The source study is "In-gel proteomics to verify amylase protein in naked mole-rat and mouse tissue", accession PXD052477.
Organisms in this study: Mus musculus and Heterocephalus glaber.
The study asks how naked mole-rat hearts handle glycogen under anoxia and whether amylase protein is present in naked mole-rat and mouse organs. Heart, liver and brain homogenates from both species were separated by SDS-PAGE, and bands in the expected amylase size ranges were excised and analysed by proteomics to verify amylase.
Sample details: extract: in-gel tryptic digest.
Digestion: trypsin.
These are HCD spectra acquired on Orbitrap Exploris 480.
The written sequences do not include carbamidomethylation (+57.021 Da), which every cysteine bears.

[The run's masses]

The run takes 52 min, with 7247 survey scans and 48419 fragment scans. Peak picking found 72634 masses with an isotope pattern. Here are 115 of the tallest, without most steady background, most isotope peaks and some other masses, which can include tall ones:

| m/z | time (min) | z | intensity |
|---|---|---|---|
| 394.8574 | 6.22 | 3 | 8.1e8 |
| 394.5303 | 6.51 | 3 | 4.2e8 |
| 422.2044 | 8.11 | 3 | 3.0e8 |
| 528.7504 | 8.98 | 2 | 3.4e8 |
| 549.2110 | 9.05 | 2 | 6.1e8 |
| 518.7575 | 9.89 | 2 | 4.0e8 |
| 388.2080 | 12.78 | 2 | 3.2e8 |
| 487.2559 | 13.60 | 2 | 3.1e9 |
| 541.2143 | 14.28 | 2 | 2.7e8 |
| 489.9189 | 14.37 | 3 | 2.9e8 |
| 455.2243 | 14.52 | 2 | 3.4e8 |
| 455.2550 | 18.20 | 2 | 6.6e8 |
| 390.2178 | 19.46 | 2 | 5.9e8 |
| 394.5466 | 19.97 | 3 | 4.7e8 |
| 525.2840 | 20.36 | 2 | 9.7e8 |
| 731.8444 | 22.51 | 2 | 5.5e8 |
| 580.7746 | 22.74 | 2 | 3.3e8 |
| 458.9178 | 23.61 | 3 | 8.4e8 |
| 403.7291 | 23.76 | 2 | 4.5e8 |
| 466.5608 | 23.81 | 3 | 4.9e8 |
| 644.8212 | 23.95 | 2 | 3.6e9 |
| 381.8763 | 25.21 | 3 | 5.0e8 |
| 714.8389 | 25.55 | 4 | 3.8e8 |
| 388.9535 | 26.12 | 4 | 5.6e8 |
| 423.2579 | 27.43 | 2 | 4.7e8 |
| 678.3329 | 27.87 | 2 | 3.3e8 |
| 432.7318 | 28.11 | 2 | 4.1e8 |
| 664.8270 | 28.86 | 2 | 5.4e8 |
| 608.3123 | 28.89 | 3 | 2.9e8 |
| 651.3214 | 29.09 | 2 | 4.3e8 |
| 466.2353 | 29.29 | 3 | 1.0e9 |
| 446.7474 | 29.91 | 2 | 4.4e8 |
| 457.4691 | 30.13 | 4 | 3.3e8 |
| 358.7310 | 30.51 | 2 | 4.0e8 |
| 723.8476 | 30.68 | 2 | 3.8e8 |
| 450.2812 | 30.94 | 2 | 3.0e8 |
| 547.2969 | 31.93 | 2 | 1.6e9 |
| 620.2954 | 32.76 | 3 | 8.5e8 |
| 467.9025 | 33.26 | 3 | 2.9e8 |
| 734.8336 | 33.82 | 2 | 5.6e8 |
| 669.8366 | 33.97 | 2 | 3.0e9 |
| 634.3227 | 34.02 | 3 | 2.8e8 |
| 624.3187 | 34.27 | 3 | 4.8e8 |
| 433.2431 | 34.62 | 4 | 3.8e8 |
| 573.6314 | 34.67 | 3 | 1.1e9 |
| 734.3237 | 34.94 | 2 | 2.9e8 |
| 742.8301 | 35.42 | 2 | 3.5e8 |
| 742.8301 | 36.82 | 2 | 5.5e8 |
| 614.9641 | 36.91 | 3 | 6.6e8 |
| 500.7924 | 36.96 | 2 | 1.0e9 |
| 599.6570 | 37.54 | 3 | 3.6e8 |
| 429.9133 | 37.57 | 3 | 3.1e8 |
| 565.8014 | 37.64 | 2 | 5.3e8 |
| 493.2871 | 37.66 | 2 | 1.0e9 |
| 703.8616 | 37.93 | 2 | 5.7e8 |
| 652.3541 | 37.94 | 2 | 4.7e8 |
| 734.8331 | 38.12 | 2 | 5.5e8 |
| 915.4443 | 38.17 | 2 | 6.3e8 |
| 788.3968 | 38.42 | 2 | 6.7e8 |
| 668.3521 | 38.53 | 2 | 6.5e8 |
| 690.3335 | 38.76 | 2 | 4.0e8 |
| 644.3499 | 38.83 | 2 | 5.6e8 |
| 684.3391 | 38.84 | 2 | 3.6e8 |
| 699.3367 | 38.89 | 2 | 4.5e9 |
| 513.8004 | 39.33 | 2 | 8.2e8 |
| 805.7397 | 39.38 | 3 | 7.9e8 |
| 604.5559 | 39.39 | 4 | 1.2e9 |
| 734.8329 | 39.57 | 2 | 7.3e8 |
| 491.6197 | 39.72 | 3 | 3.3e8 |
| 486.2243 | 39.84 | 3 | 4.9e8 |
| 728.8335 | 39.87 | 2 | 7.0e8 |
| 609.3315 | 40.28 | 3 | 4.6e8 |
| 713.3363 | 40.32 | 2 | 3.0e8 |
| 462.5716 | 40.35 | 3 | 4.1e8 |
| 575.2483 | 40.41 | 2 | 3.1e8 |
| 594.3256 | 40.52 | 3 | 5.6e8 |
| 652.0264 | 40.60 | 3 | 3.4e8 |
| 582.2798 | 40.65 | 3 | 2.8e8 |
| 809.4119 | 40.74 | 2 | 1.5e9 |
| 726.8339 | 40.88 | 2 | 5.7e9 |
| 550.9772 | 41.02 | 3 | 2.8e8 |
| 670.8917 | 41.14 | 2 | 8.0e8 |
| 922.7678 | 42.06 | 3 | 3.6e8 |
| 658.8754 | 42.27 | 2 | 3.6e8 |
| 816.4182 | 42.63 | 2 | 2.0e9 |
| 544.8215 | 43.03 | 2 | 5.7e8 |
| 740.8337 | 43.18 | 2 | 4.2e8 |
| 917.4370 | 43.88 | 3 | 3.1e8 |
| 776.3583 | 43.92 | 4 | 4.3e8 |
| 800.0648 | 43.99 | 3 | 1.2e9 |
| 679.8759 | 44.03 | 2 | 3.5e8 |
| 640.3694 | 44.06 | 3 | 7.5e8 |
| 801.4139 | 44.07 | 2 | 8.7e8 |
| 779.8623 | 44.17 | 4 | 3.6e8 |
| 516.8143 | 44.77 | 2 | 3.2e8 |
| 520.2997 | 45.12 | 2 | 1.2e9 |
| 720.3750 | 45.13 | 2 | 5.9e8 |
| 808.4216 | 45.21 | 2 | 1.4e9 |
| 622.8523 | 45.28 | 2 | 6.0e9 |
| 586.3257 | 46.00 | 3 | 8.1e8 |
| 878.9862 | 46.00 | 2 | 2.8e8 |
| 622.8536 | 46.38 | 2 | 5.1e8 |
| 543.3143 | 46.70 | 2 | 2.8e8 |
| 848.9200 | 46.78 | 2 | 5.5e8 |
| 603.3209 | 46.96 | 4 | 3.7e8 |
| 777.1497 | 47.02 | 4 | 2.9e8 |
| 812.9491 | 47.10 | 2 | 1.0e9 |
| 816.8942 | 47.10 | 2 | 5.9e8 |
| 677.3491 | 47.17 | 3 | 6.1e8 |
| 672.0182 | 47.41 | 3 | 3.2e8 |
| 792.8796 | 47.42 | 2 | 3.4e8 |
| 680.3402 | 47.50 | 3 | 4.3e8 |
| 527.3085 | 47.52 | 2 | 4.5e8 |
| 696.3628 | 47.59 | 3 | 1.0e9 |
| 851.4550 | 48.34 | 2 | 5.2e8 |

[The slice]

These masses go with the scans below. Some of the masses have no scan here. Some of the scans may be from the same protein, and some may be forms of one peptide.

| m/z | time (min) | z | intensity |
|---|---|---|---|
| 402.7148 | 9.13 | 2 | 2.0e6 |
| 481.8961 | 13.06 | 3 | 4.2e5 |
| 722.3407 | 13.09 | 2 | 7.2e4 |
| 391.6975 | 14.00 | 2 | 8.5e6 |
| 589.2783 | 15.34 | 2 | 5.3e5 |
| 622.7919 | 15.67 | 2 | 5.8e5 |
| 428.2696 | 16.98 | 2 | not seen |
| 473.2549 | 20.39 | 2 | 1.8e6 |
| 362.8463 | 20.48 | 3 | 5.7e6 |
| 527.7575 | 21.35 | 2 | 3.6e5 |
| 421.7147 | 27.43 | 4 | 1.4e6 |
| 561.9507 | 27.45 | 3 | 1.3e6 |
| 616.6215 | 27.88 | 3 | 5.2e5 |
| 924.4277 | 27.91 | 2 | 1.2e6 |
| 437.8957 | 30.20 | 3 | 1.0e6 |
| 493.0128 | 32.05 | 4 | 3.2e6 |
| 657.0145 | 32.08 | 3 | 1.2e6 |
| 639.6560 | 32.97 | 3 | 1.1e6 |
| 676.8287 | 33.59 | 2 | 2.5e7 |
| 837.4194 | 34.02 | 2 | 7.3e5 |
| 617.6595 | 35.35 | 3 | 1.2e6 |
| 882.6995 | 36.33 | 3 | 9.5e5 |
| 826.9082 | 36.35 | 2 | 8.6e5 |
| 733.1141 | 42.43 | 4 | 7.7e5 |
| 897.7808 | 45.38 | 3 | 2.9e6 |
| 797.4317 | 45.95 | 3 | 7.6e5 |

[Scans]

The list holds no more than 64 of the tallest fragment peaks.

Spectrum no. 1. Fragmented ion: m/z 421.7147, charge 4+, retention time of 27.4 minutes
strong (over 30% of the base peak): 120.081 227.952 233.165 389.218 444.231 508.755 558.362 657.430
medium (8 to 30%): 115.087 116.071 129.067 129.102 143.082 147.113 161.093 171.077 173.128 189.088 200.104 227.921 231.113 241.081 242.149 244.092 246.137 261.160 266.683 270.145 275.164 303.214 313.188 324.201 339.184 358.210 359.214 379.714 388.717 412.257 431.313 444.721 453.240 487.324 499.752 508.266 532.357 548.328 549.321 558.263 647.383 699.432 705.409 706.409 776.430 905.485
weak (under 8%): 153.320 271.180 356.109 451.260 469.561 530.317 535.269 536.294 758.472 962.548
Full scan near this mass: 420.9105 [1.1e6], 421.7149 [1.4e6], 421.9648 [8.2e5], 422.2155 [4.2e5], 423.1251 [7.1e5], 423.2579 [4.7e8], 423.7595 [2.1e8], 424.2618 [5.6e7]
Interpreted peaks: y1 +K = 147.113 | y2 +R = 303.214 | y3 +K = 431.313 | y4 +T = 532.357 | y4²⁺ = 266.683 | y5 +D = 647.383 | y5²⁺ = 324.201 | y6 +E = 776.430 | y6²⁺ = 388.717 | y7 +E = 905.485 | y7²⁺ = 453.240 | b2 +FI = 261.160 | b3 +Q = 389.218 | b4 +F = 536.294 | y1-H2O = 129.102 | y6-H2O²⁺ = 379.714 | y7-H2O²⁺ = 444.231 | y7-NH3²⁺ = 444.721 | y8-H2O²⁺ = 508.266 | y8-NH3²⁺ = 508.755 | a2 = 233.165 | int IQ = 242.149 | int DQ = 244.092 | F immonium = 120.081
Best candidate: FIQFDQEEDTKRK
Confidence: very high

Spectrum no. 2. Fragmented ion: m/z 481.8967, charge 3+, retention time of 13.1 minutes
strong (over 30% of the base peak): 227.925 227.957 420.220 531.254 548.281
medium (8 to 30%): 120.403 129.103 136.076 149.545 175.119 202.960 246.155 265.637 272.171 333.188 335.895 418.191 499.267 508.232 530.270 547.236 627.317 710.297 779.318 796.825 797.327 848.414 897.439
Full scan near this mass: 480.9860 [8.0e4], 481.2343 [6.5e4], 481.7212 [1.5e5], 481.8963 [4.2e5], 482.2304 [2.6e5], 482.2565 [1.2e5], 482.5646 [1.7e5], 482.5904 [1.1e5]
Interpreted peaks: y1 +R = 175.119 | y2 +A = 246.155 | y3 +S = 333.188 | y4 +S = 420.220 | y5 +Q = 548.281 | y8 +YSV = 897.439 | b4 = 418.191 | b5 +E = 547.236 | b6 +Y = 710.297 | b7 +S = 797.327 | y5-H2O = 530.270 | y5-NH3 = 531.254 | y5-H2O²⁺ = 265.637 | b7-H2O = 779.318 | Y immonium = 136.076
Best candidate: SSDKEYSVQSSAR
Confidence: very high

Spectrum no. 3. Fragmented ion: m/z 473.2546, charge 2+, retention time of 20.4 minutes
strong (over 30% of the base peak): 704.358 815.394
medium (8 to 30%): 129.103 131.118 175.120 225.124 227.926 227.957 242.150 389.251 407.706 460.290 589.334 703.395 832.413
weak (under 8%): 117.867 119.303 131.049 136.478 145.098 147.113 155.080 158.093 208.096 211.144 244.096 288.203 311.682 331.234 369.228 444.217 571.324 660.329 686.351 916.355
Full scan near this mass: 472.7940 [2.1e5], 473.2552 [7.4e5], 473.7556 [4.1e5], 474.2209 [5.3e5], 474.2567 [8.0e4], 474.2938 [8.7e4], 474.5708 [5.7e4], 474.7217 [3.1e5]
Interpreted peaks: y1 +R = 175.120 | y2 +L = 288.203 | y3 +T = 389.251 | y4 +A = 460.290 | y5 +E = 589.334 | y6 +D = 704.358 | y7 +Q = 832.413 | b2 +LQ = 242.150 | y1-NH3 = 158.093 | y5-H2O = 571.324 | y6-H2O = 686.351 | y7-NH3 = 815.394 | y7-H2O²⁺ = 407.706 | b2-NH3 = 225.124
Best candidate: LQDEATLR
Confidence: very high

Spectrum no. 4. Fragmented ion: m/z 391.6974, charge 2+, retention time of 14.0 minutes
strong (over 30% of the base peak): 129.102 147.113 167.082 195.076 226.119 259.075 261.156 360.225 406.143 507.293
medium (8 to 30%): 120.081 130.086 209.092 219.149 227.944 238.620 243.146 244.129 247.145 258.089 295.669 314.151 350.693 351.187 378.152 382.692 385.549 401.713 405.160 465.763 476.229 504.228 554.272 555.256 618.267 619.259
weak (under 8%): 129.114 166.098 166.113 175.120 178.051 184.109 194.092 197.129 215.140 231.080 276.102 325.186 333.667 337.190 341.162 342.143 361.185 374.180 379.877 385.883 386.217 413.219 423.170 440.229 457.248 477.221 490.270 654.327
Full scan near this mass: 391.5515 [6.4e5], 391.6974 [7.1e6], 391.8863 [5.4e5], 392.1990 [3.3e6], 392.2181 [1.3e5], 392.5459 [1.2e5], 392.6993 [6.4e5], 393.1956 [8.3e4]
Interpreted peaks: none
Best candidate: none found

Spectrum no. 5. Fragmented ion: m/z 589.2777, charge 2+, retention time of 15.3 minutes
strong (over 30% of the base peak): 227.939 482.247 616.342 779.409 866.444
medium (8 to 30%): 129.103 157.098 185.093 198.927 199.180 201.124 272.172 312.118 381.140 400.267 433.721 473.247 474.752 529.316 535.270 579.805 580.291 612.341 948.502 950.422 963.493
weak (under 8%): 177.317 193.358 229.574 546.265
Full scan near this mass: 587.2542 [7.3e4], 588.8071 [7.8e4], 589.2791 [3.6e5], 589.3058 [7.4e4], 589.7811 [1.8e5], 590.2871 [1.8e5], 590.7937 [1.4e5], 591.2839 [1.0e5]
Interpreted peaks: y2 +PR = 272.172 | y3 +K = 400.267 | y4 +E = 529.316 | y5 +S = 616.342 | y6 +Y = 779.409 | y7 +S = 866.444 | y7²⁺ = 433.721 | y8 +P = 963.493 | y8²⁺ = 482.247 | b3 +(+42.01)-GDP = 312.118 | y8-H2O²⁺ = 473.247 | b4-H2O = 381.140 | int PS-CO = 157.098 | int PS = 185.093
Best candidate: (+42.01)-GDPSYSEKPR
Confidence: very high

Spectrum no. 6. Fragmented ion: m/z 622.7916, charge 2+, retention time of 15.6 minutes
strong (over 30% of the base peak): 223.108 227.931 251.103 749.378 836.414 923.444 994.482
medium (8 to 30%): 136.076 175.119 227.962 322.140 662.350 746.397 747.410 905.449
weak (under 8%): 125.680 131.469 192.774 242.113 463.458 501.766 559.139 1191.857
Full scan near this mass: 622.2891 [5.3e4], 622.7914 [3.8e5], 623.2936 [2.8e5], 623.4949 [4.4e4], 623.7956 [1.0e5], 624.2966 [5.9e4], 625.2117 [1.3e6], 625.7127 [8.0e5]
Interpreted peaks: y1 +R = 175.119 | y6 = 662.350 | y7 +S = 749.378 | y8 +S = 836.414 | y9 +S = 923.444 | y10 +A = 994.482 | b2 +SY = 251.103 | b3 +A = 322.140 | a2 = 223.108 | Y immonium = 136.076
Best candidate: SYASSSSETVAR
Confidence: very high

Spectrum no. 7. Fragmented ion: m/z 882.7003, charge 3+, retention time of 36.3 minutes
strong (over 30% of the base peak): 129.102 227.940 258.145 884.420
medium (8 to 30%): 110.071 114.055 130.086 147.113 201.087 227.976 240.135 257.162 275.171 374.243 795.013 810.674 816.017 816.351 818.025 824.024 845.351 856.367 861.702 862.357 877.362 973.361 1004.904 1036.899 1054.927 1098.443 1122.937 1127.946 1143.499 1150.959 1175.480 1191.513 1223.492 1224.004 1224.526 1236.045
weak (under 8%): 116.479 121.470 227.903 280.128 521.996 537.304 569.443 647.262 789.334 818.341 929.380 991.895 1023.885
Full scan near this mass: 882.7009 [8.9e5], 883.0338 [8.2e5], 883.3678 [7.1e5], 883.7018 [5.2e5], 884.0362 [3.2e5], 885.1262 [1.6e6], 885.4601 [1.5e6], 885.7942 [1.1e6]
Interpreted peaks: none
Best candidate: unidentified

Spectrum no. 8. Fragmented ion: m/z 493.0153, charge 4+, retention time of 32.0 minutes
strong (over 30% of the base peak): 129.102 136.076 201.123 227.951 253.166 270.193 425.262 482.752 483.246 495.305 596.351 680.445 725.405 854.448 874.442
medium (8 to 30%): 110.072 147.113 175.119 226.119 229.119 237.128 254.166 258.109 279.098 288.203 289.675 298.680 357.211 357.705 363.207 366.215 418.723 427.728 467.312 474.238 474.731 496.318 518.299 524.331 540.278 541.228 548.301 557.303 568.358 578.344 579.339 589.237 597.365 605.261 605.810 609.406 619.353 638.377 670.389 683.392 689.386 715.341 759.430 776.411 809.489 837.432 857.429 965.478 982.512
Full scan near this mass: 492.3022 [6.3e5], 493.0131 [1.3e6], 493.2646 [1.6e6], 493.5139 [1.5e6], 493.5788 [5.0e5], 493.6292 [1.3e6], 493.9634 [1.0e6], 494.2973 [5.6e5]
Interpreted peaks: y1 +R = 175.119 | y2 +L = 288.203 | y3 +H = 425.262 | y4 +V = 524.331 | y5 +N = 638.377 | y6 +S = 725.405 | y6²⁺ = 363.207 | y7 +E = 854.448 | y7²⁺ = 427.728 | y8 +Q = 982.512 | y9²⁺ +L = 548.301 | y10²⁺ +D = 605.810 | b2 +LR = 270.193 | b4 +PQ = 495.305 | b5 +T = 596.351 | b5²⁺ = 298.680 | b7 +YD = 874.442 | y7-H2O²⁺ = 418.723 | y8-NH3 = 965.478 | y8-H2O²⁺ = 482.752 | y8-NH3²⁺ = 483.246 | b2-NH3 = 253.166 | b5-H2O = 578.344 | b5-H2O²⁺ = 289.675 | a4 = 467.312 | a5 = 568.358 | int DL-CO = 201.123 | int PQ = 226.119 | int DL = 229.119 | int QE = 258.109 | int YD = 279.098 | int PQTYD = 605.261 | H immonium = 110.072 | Y immonium = 136.076
Best candidate: LRPQTYDLQESNVHLR
Confidence: high

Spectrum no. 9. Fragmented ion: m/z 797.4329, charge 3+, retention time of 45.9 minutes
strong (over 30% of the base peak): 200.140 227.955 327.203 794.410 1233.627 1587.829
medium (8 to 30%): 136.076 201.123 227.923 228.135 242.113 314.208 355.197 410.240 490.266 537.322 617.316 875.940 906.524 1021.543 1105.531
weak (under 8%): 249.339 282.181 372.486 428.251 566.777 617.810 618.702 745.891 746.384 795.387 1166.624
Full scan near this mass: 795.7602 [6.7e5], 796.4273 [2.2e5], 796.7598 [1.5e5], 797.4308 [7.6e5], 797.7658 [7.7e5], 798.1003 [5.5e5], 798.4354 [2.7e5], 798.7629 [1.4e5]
Interpreted peaks: y4 = 537.322 | y7 +QLQ = 906.524 | y8 +D = 1021.543 | y10 +PD = 1233.627 | y10²⁺ = 617.316 | y13²⁺ +SGI = 745.891 | y14 +P = 1587.829 | y14²⁺ = 794.410 | y15²⁺ +Y = 875.940 | b2 +NL = 228.135 | b3 +V = 327.203 | b4 +T = 428.251 | b4-H2O = 410.240 | a2 = 200.140 | int VT = 201.123 | int PSG = 242.113 | int LVT = 314.208 | int PSGI = 355.197 | Y immonium = 136.076
Best candidate: NLVTVLYPSGIPDDQLQAYRK
Confidence: very high

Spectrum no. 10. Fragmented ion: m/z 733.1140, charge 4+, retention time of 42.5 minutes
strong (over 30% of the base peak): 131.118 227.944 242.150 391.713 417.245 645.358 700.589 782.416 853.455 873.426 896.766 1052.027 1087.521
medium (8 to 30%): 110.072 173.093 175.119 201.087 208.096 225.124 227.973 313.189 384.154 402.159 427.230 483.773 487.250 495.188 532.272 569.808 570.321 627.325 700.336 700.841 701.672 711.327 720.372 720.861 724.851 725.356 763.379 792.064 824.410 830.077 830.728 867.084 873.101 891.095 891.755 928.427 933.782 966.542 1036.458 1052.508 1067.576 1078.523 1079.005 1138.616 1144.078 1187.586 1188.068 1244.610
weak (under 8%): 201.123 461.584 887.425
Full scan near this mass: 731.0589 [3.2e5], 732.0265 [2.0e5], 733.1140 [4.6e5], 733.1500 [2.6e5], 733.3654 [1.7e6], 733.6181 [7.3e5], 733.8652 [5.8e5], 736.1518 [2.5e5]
Interpreted peaks: y1 +R = 175.119 | y3 +LE = 417.245 | y4 +D = 532.272 | y5 +L = 645.358 | y6 +H = 782.416 | y6²⁺ = 391.713 | y7 +A = 853.455 | y7²⁺ = 427.230 | y8 +L = 966.542 | y8²⁺ = 483.773 | y9 +T = 1067.576 | y10 +A = 1138.616 | y10²⁺ = 569.808 | y11²⁺ +D = 627.325 | y13²⁺ +AD = 720.372 | y18²⁺ = 1052.027 | y18³⁺ = 701.672 | y19²⁺ +A = 1087.521 | y19³⁺ = 725.356 | y20²⁺ +L = 1144.078 | y21²⁺ +S = 1187.586 | y21³⁺ = 792.064 | y22²⁺ +N = 1244.610 | y22³⁺ = 830.077 | y23³⁺ +E = 873.101 | y24³⁺ +A = 896.766 | b2 +LQ = 242.150 | b3 +A = 313.189 | y19-H2O²⁺ = 1078.523 | y19-NH3²⁺ = 1079.005 | b2-NH3 = 225.124 | int AT = 173.093 | int AE = 201.087 | int SL = 201.123 | int AENS = 402.159 | H immonium = 110.072
Best candidate: LQAENSLASYRQEADDATLAHLDLER
Confidence: very high

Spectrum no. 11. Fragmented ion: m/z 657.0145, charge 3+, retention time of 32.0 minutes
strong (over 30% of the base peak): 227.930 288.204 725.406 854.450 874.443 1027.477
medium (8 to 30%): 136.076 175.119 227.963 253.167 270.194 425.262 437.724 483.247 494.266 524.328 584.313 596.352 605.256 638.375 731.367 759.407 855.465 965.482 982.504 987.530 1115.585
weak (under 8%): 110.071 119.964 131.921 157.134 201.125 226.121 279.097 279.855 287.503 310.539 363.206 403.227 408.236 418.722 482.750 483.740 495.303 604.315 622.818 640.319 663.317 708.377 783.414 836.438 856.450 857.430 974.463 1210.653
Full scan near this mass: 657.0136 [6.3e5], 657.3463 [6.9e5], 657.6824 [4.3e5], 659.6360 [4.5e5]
Same neutral mass as scan 8, in a different charge state and at about the same time. Recurring here: that scan's y2, y3, y4, y5, y6, y6²⁺, y7 and y8.
Interpreted peaks: y1 +R = 175.119 | y2 +L = 288.204 | y3 +H = 425.262 | y4 +V = 524.328 | y5 +N = 638.375 | y6 +S = 725.406 | y6²⁺ = 363.206 | y7 +E = 854.450 | y8 +Q = 982.504 | b2 +LR = 270.194 | b4 +PQ = 495.303 | b5 +T = 596.352 | b7 +YD = 874.443 | b7²⁺ = 437.724 | b8 +L = 987.530 | b8²⁺ = 494.266 | b9 +Q = 1115.585 | b10²⁺ +E = 622.818 | y3-NH3 = 408.236 | y6-NH3 = 708.377 | y7-H2O = 836.438 | y7-H2O²⁺ = 418.722 | y8-NH3 = 965.482 | y8-H2O²⁺ = 482.750 | y8-NH3²⁺ = 483.247 | b2-NH3 = 253.167 | int PQ = 226.121 | int YD = 279.097 | int PQTYD = 605.256 | H immonium = 110.071 | Y immonium = 136.076
Best candidate: LRPQTYDLQESNVHLR
Confidence: very high

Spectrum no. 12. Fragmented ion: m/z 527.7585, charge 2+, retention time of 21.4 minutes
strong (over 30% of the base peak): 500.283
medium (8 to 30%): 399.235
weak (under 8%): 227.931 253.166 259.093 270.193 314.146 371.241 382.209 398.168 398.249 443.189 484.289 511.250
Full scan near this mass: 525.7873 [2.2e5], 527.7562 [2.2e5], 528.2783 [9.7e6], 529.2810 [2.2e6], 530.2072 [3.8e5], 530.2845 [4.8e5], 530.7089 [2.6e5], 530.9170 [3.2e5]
Interpreted peaks: none
Best candidate: unidentified

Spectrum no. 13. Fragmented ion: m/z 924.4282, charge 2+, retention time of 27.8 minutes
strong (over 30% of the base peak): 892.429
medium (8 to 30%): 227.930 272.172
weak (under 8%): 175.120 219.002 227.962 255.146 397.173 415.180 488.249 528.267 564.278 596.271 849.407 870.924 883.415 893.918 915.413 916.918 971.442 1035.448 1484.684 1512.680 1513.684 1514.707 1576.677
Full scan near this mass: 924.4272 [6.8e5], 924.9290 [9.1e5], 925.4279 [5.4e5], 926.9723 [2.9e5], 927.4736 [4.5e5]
Interpreted peaks: y1 +R = 175.120 | y2 +P = 272.172 | y4 +SE = 488.249 | y9 = 1035.448 | y10²⁺ +R = 596.271 | b4 = 415.180 | b5 +L = 528.267 | b14 = 1576.677 | y2-NH3 = 255.146 | y9-CH4SO = 971.442 | y10-CH4SO²⁺ = 564.278 | b4-H2O = 397.173 | b14-CH4SO = 1512.680 | precursor-CH4SO²⁺ = 892.429 | precursor-H2O²⁺ = 915.413 | b14-CH4SO M+1 = 1513.684
Best candidate: (+42.01)-AATELERPSSM(+15.99)ESEPR
Confidence: high

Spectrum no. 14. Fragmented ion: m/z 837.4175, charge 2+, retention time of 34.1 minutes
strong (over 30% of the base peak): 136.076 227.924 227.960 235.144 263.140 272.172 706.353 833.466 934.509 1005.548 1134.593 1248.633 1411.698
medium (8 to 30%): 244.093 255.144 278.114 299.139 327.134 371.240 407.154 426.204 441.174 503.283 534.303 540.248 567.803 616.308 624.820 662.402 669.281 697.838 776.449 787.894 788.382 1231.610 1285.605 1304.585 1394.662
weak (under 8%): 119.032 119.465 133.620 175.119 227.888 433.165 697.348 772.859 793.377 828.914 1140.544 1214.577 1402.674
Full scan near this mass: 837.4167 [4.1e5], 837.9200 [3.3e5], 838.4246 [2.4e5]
Interpreted peaks: y1 +R = 175.119 | y2 +P = 272.172 | y3 +V = 371.240 | y4 +Y = 534.303 | y5 +K = 662.402 | y6 +N = 776.449 | y7 +G = 833.466 | y8 +T = 934.509 | y9 +A = 1005.548 | y9²⁺ = 503.283 | y10 +E = 1134.593 | y10²⁺ = 567.803 | y11 +N = 1248.633 | y11²⁺ = 624.820 | y12 +Y = 1411.698 | y12²⁺ = 706.353 | y13²⁺ +Y = 787.894 | b2 +VY = 263.140 | b3 +Y = 426.204 | b4 +N = 540.248 | b5 +E = 669.281 | b10 = 1140.544 | b12 +YV = 1402.674 | y2-NH3 = 255.144 | y11-NH3 = 1231.610 | y11-NH3²⁺ = 616.308 | y12-NH3 = 1394.662 | y12-H2O²⁺ = 697.348 | y12-NH3²⁺ = 697.838 | b11-H2O = 1285.605 | a2 = 235.144 | precursor-NH3²⁺ = 828.914 | int NE = 244.093 | int YN = 278.114 | int YY-CO = 299.139 | int YY = 327.134 | int YNE = 407.154 | Y immonium = 136.076
Best candidate: VYYNEATGNKYVPR
Confidence: very high

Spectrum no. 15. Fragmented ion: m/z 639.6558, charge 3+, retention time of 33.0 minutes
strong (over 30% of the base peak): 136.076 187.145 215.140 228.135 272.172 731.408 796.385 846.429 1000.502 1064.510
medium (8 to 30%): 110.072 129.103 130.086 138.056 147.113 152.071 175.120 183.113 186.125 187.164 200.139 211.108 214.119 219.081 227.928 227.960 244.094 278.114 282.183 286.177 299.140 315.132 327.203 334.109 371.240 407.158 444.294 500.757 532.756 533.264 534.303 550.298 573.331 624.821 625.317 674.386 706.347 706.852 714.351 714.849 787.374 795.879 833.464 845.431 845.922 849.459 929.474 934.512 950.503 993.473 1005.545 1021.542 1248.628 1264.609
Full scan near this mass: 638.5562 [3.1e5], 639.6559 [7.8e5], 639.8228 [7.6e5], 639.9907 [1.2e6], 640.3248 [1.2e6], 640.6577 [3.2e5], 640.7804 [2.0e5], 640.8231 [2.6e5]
Interpreted peaks: none
Best candidate: not identified

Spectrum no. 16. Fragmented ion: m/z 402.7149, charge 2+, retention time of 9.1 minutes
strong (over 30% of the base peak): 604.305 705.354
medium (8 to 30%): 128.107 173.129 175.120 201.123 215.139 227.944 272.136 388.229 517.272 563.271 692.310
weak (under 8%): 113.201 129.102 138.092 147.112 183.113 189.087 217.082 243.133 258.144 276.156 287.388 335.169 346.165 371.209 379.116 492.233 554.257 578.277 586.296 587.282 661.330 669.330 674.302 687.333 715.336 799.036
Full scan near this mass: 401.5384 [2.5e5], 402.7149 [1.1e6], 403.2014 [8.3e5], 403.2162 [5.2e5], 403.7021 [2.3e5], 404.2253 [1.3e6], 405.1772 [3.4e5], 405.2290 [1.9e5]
Interpreted peaks: y1 +R = 175.120 | y3 +VN = 388.229 | y4 +E = 517.272 | y5 +S = 604.305 | y6 +T = 705.354 | b2 +VT = 201.123 | y2-NH3 = 272.136 | y3-NH3 = 371.209 | y5-H2O = 586.296 | y5-NH3 = 587.282 | b2-H2O = 183.113 | a2 = 173.129 | int TS = 189.087 | int SE = 217.082
Best candidate: VTSEVNR
Confidence: high

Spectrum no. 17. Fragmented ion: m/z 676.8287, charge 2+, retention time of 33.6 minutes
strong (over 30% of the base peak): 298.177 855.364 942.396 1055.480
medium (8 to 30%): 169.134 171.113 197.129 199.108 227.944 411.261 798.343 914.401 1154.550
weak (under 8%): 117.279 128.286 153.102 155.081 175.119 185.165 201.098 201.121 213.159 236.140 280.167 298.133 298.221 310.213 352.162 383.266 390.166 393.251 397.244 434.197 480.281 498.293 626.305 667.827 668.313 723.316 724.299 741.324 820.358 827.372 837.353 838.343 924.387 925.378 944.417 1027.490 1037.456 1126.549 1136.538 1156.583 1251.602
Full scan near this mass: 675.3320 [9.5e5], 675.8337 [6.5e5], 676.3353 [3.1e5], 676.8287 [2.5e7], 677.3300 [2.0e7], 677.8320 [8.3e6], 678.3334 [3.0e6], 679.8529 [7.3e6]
Interpreted peaks: y1 +R = 175.119 | y7 = 855.364 | y8 +S = 942.396 | y10 +LV = 1154.550 | y11 +P = 1251.602 | y11²⁺ = 626.305 | b2 +TP = 199.108 | b4 +LV = 411.261 | b5 +S = 498.293 | y7-H2O = 837.353 | y7-NH3 = 838.343 | y8-H2O = 924.387 | y8-NH3 = 925.378 | y10-H2O = 1136.538 | b4-H2O = 393.251 | b5-H2O = 480.281 | a2 = 171.113 | a4 = 383.266 | precursor-H2O²⁺ = 667.827 | precursor-NH3²⁺ = 668.313 | int LV-CO = 185.165 | int LV = 213.159 | int PLV = 310.213 | int PLVS = 397.244
Best candidate: TPLVSPYSMDSR
Confidence: low

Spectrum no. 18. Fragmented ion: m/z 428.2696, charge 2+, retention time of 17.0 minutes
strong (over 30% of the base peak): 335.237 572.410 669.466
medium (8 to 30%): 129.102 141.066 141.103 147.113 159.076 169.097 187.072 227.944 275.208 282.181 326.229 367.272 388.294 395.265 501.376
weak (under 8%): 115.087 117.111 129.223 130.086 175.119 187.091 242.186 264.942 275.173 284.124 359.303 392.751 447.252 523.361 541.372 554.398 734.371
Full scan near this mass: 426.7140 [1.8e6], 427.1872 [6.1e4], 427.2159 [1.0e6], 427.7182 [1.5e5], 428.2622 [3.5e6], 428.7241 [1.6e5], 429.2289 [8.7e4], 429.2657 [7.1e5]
Interpreted peaks: y1 +K = 147.113 | y2 +K = 275.208 | y3 +I = 388.294 | y4 +L = 501.376 | y5 +A = 572.410 | y6 +P = 669.466 | y6²⁺ = 335.237 | y7²⁺ +D = 392.751 | b2 +AD = 187.072 | b3 +P = 284.124 | y1-H2O = 129.102 | y1-NH3 = 130.086 | a2 = 159.076 | int PA-CO = 141.103 | int PA = 169.097 | int IK = 242.186 | int PAL = 282.181 | int PALI = 395.265 | int PALIK = 523.361
Best candidate: ADPALIKK
Confidence: very high

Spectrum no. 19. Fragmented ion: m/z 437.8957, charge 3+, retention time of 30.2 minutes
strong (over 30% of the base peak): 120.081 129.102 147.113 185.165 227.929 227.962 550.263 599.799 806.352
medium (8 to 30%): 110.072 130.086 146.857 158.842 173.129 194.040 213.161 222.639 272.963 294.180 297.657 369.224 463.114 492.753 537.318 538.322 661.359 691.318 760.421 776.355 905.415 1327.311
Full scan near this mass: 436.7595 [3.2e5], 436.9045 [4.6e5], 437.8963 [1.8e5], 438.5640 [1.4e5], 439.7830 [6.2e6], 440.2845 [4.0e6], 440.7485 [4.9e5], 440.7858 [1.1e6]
Interpreted peaks: y1 +K = 147.113 | y2 +F = 294.180 | y8²⁺ = 492.753 | y9²⁺ +D = 550.263 | y10²⁺ +V = 599.799 | b2 +IV = 213.161 | y1-H2O = 129.102 | y1-NH3 = 130.086 | a2 = 185.165 | F immonium = 120.081
Best candidate: IVDGSRFNEFK
Confidence: high

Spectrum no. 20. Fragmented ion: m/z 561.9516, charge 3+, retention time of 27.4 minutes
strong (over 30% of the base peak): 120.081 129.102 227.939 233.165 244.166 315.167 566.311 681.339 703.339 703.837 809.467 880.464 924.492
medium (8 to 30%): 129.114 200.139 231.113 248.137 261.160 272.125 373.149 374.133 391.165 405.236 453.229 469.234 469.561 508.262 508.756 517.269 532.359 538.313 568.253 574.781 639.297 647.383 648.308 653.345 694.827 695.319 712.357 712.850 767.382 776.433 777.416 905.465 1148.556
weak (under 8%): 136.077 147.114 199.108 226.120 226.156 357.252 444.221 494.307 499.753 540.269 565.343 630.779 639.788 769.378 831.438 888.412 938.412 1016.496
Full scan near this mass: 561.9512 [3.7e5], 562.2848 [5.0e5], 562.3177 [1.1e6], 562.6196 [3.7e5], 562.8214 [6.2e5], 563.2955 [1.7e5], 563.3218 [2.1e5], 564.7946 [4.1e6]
Same neutral mass as scan 1, in a different charge state and at about the same time. Shared peaks include scan 1's b2, y1, y4, y5, y6, y7 and y7²⁺.
Interpreted peaks: y1 +K = 147.114 | y4 +TKR = 532.359 | y5 +D = 647.383 | y6 +E = 776.433 | y7 +E = 905.465 | y7²⁺ = 453.229 | y8²⁺ +Q = 517.269 | y9 +D = 1148.556 | y9²⁺ = 574.781 | y10²⁺ +F = 648.308 | y11²⁺ +Q = 712.357 | b2 +FI = 261.160 | b12²⁺ = 769.378 | y1-H2O = 129.102 | y8-NH3 = 1016.496 | y8-H2O²⁺ = 508.262 | y8-NH3²⁺ = 508.756 | y10-H2O²⁺ = 639.297 | y11-H2O²⁺ = 703.339 | y11-NH3²⁺ = 703.837 | a2 = 233.165 | int QFD = 391.165 | F immonium = 120.081 | R immonium = 129.114
Best candidate: FIQFDQEEDTKRK
Confidence: very high

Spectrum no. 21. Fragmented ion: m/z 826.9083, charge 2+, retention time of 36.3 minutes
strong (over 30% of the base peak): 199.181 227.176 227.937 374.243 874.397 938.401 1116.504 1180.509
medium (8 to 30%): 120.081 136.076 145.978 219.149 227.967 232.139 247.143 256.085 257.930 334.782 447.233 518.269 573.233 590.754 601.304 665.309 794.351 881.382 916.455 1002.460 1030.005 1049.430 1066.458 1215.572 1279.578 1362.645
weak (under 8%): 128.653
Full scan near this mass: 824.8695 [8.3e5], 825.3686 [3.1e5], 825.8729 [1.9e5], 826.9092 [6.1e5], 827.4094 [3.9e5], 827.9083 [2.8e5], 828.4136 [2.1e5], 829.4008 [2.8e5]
Interpreted peaks: y2 +GR = 232.139 | y4 +SQ = 447.233 | y5 +A = 518.269 | y6 +M(+15.99) = 665.309 | y7 +E = 794.351 | y8 +S = 881.382 | y9 +G = 938.401 | y10 +Q = 1066.458 | y11 +N = 1180.509 | y11²⁺ = 590.754 | y12 +V = 1279.578 | b2 +IL = 227.176 | b3 +F = 374.243 | y6-CH4SO = 601.304 | y10-CH4SO = 1002.460 | y10-NH3 = 1049.430 | y11-CH4SO = 1116.504 | y12-CH4SO = 1215.572 | y13-CH4SO = 1362.645 | a2 = 199.181 | int FV-CO = 219.149 | int FV = 247.143 | F immonium = 120.081
Best candidate: ILFVNQGSEM(+15.99)ASQGR
Confidence: very high

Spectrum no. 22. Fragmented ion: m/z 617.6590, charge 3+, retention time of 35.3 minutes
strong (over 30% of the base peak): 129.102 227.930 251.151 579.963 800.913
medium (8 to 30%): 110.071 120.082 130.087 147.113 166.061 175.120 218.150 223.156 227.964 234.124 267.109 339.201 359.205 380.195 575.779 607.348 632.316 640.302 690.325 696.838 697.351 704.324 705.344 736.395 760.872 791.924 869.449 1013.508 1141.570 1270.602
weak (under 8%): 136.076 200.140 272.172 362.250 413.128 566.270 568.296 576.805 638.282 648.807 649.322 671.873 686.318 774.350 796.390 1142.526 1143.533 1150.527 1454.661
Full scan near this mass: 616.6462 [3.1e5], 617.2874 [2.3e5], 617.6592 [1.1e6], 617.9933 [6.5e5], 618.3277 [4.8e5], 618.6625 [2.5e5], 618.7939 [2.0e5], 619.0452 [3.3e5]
Interpreted peaks: y1 +K = 147.113 | y2 +A = 218.150 | y10²⁺ = 607.348 | y11²⁺ +E = 671.873 | y12²⁺ +E = 736.395 | y13²⁺ +E = 800.913 | y14²⁺ +H = 869.449 | y14³⁺ = 579.963 | b2 +IH = 251.151 | b3 +E = 380.195 | b5 +EE = 638.282 | b9²⁺ = 568.296 | b10²⁺ +Q = 632.316 | b11²⁺ +E = 696.838 | b12²⁺ +Q = 760.872 | y1-H2O = 129.102 | y1-NH3 = 130.087 | y2-H2O = 200.140 | a2 = 223.156 | H immonium = 110.071
Best candidate: IHEEEVRELQEQLAK
Confidence: very high

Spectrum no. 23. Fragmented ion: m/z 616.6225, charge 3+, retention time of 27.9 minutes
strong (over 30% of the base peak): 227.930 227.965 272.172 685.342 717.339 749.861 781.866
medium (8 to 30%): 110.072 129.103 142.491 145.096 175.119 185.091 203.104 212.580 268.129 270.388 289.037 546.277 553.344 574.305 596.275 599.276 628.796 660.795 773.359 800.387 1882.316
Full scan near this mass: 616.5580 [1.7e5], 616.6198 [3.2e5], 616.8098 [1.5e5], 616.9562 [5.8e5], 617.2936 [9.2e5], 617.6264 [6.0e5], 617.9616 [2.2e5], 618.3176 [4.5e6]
The same neutral mass as scan 13, at another charge and at about the same time. Shared peaks include that scan's y1, y2 and y10²⁺.
Interpreted peaks: y1 +R = 175.119 | y2 +P = 272.172 | y10²⁺ = 596.275 | y11²⁺ +E = 660.795 | y12²⁺ +L = 717.339 | y13²⁺ +E = 781.866 | b2 +(+42.01)-AA = 185.091 | y5-H2O = 599.276 | y11-CH4SO²⁺ = 628.796 | y12-CH4SO²⁺ = 685.342 | y13-CH4SO²⁺ = 749.861 | b3-H2O = 268.129
Best candidate: (+42.01)-AATELERPSSM(+15.99)ESEPR
Confidence: high

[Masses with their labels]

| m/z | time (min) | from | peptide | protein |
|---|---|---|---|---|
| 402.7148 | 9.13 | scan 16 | VTSEVNR | Flot2 |
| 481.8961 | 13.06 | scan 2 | SSDKEYSVQSSAR | Arhgap6 (or a close relative) |
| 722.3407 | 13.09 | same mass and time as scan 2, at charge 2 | SSDKEYSVQSSAR | Arhgap6 (or a close relative) |
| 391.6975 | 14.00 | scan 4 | unassigned | - |
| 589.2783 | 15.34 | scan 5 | (+42.01)-GDPSYSEKPR | Arhgap6 (or a close relative) |
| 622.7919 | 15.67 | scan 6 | SYASSSSETVAR | Gfap |
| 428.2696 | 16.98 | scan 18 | ADPALIKK | Gatb |
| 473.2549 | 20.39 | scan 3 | LQDEATLR | Gfap |
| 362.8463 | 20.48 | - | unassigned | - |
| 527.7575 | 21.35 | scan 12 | unassigned | - |
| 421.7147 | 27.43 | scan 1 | FIQFDQEEDTKRK | Ufsp2 |
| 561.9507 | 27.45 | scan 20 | FIQFDQEEDTKRK | Ufsp2 |
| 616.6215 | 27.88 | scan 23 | (+42.01)-AATELERPSSM(+15.99)ESEPR | Sept8 |
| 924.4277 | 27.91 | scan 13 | (+42.01)-AATELERPSSM(+15.99)ESEPR | Sept8 |
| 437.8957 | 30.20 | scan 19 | IVDGSRFNEFK | Mccc2 |
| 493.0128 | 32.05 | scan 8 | LRPQTYDLQESNVHLR | Sept8 |
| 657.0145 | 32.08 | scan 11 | LRPQTYDLQESNVHLR | Sept8 |
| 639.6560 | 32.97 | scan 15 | unassigned | - |
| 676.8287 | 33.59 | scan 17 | TPLVSPYSMDSR (uncertain) | - |
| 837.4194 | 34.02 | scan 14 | VYYNEATGNKYVPR | Tubb2b |
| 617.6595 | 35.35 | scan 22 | IHEEEVRELQEQLAK | Gfap |
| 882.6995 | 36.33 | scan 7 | unassigned | - |
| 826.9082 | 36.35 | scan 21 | ILFVNQGSEM(+15.99)ASQGR | Ufsp2 |
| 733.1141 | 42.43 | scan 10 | LQAENSLASYRQEADDATLAHLDLER | Gfap |
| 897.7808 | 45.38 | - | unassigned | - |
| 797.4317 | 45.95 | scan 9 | NLVTVLYPSGIPDDQLQAYRK | Ufsp2 |

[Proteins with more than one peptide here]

- Scans 1, 9, 20 and 21: 3 peptides of Ufm1-specific protease 2 (Ufsp2, Q99K23, Mus musculus). These scans cover residues 79-91, 200-220 and 362-376 of its 461 residues.
- Scans 2 and 5: 2 peptides of Isoform 3 of Rho GTPase-activating protein 6 (Arhgap6, O54834-3, Mus musculus). These scans cover residues 2-11 and 388-400 of its 805 residues. Each could also come from a close relative.
- Scans 3, 6, 10 and 22: 4 peptides of Glial fibrillary acidic protein (Gfap, A0AAX6PT32, Heterocephalus glaber). These scans cover residues 12-23, 155-188 and 203-217 of its 432 residues.
- Scans 8, 11, 13 and 23: 2 peptides of Septin (Sept8, A0AAX6NTR3, Heterocephalus glaber). These scans cover residues 2-17 and 83-98 of its 483 residues.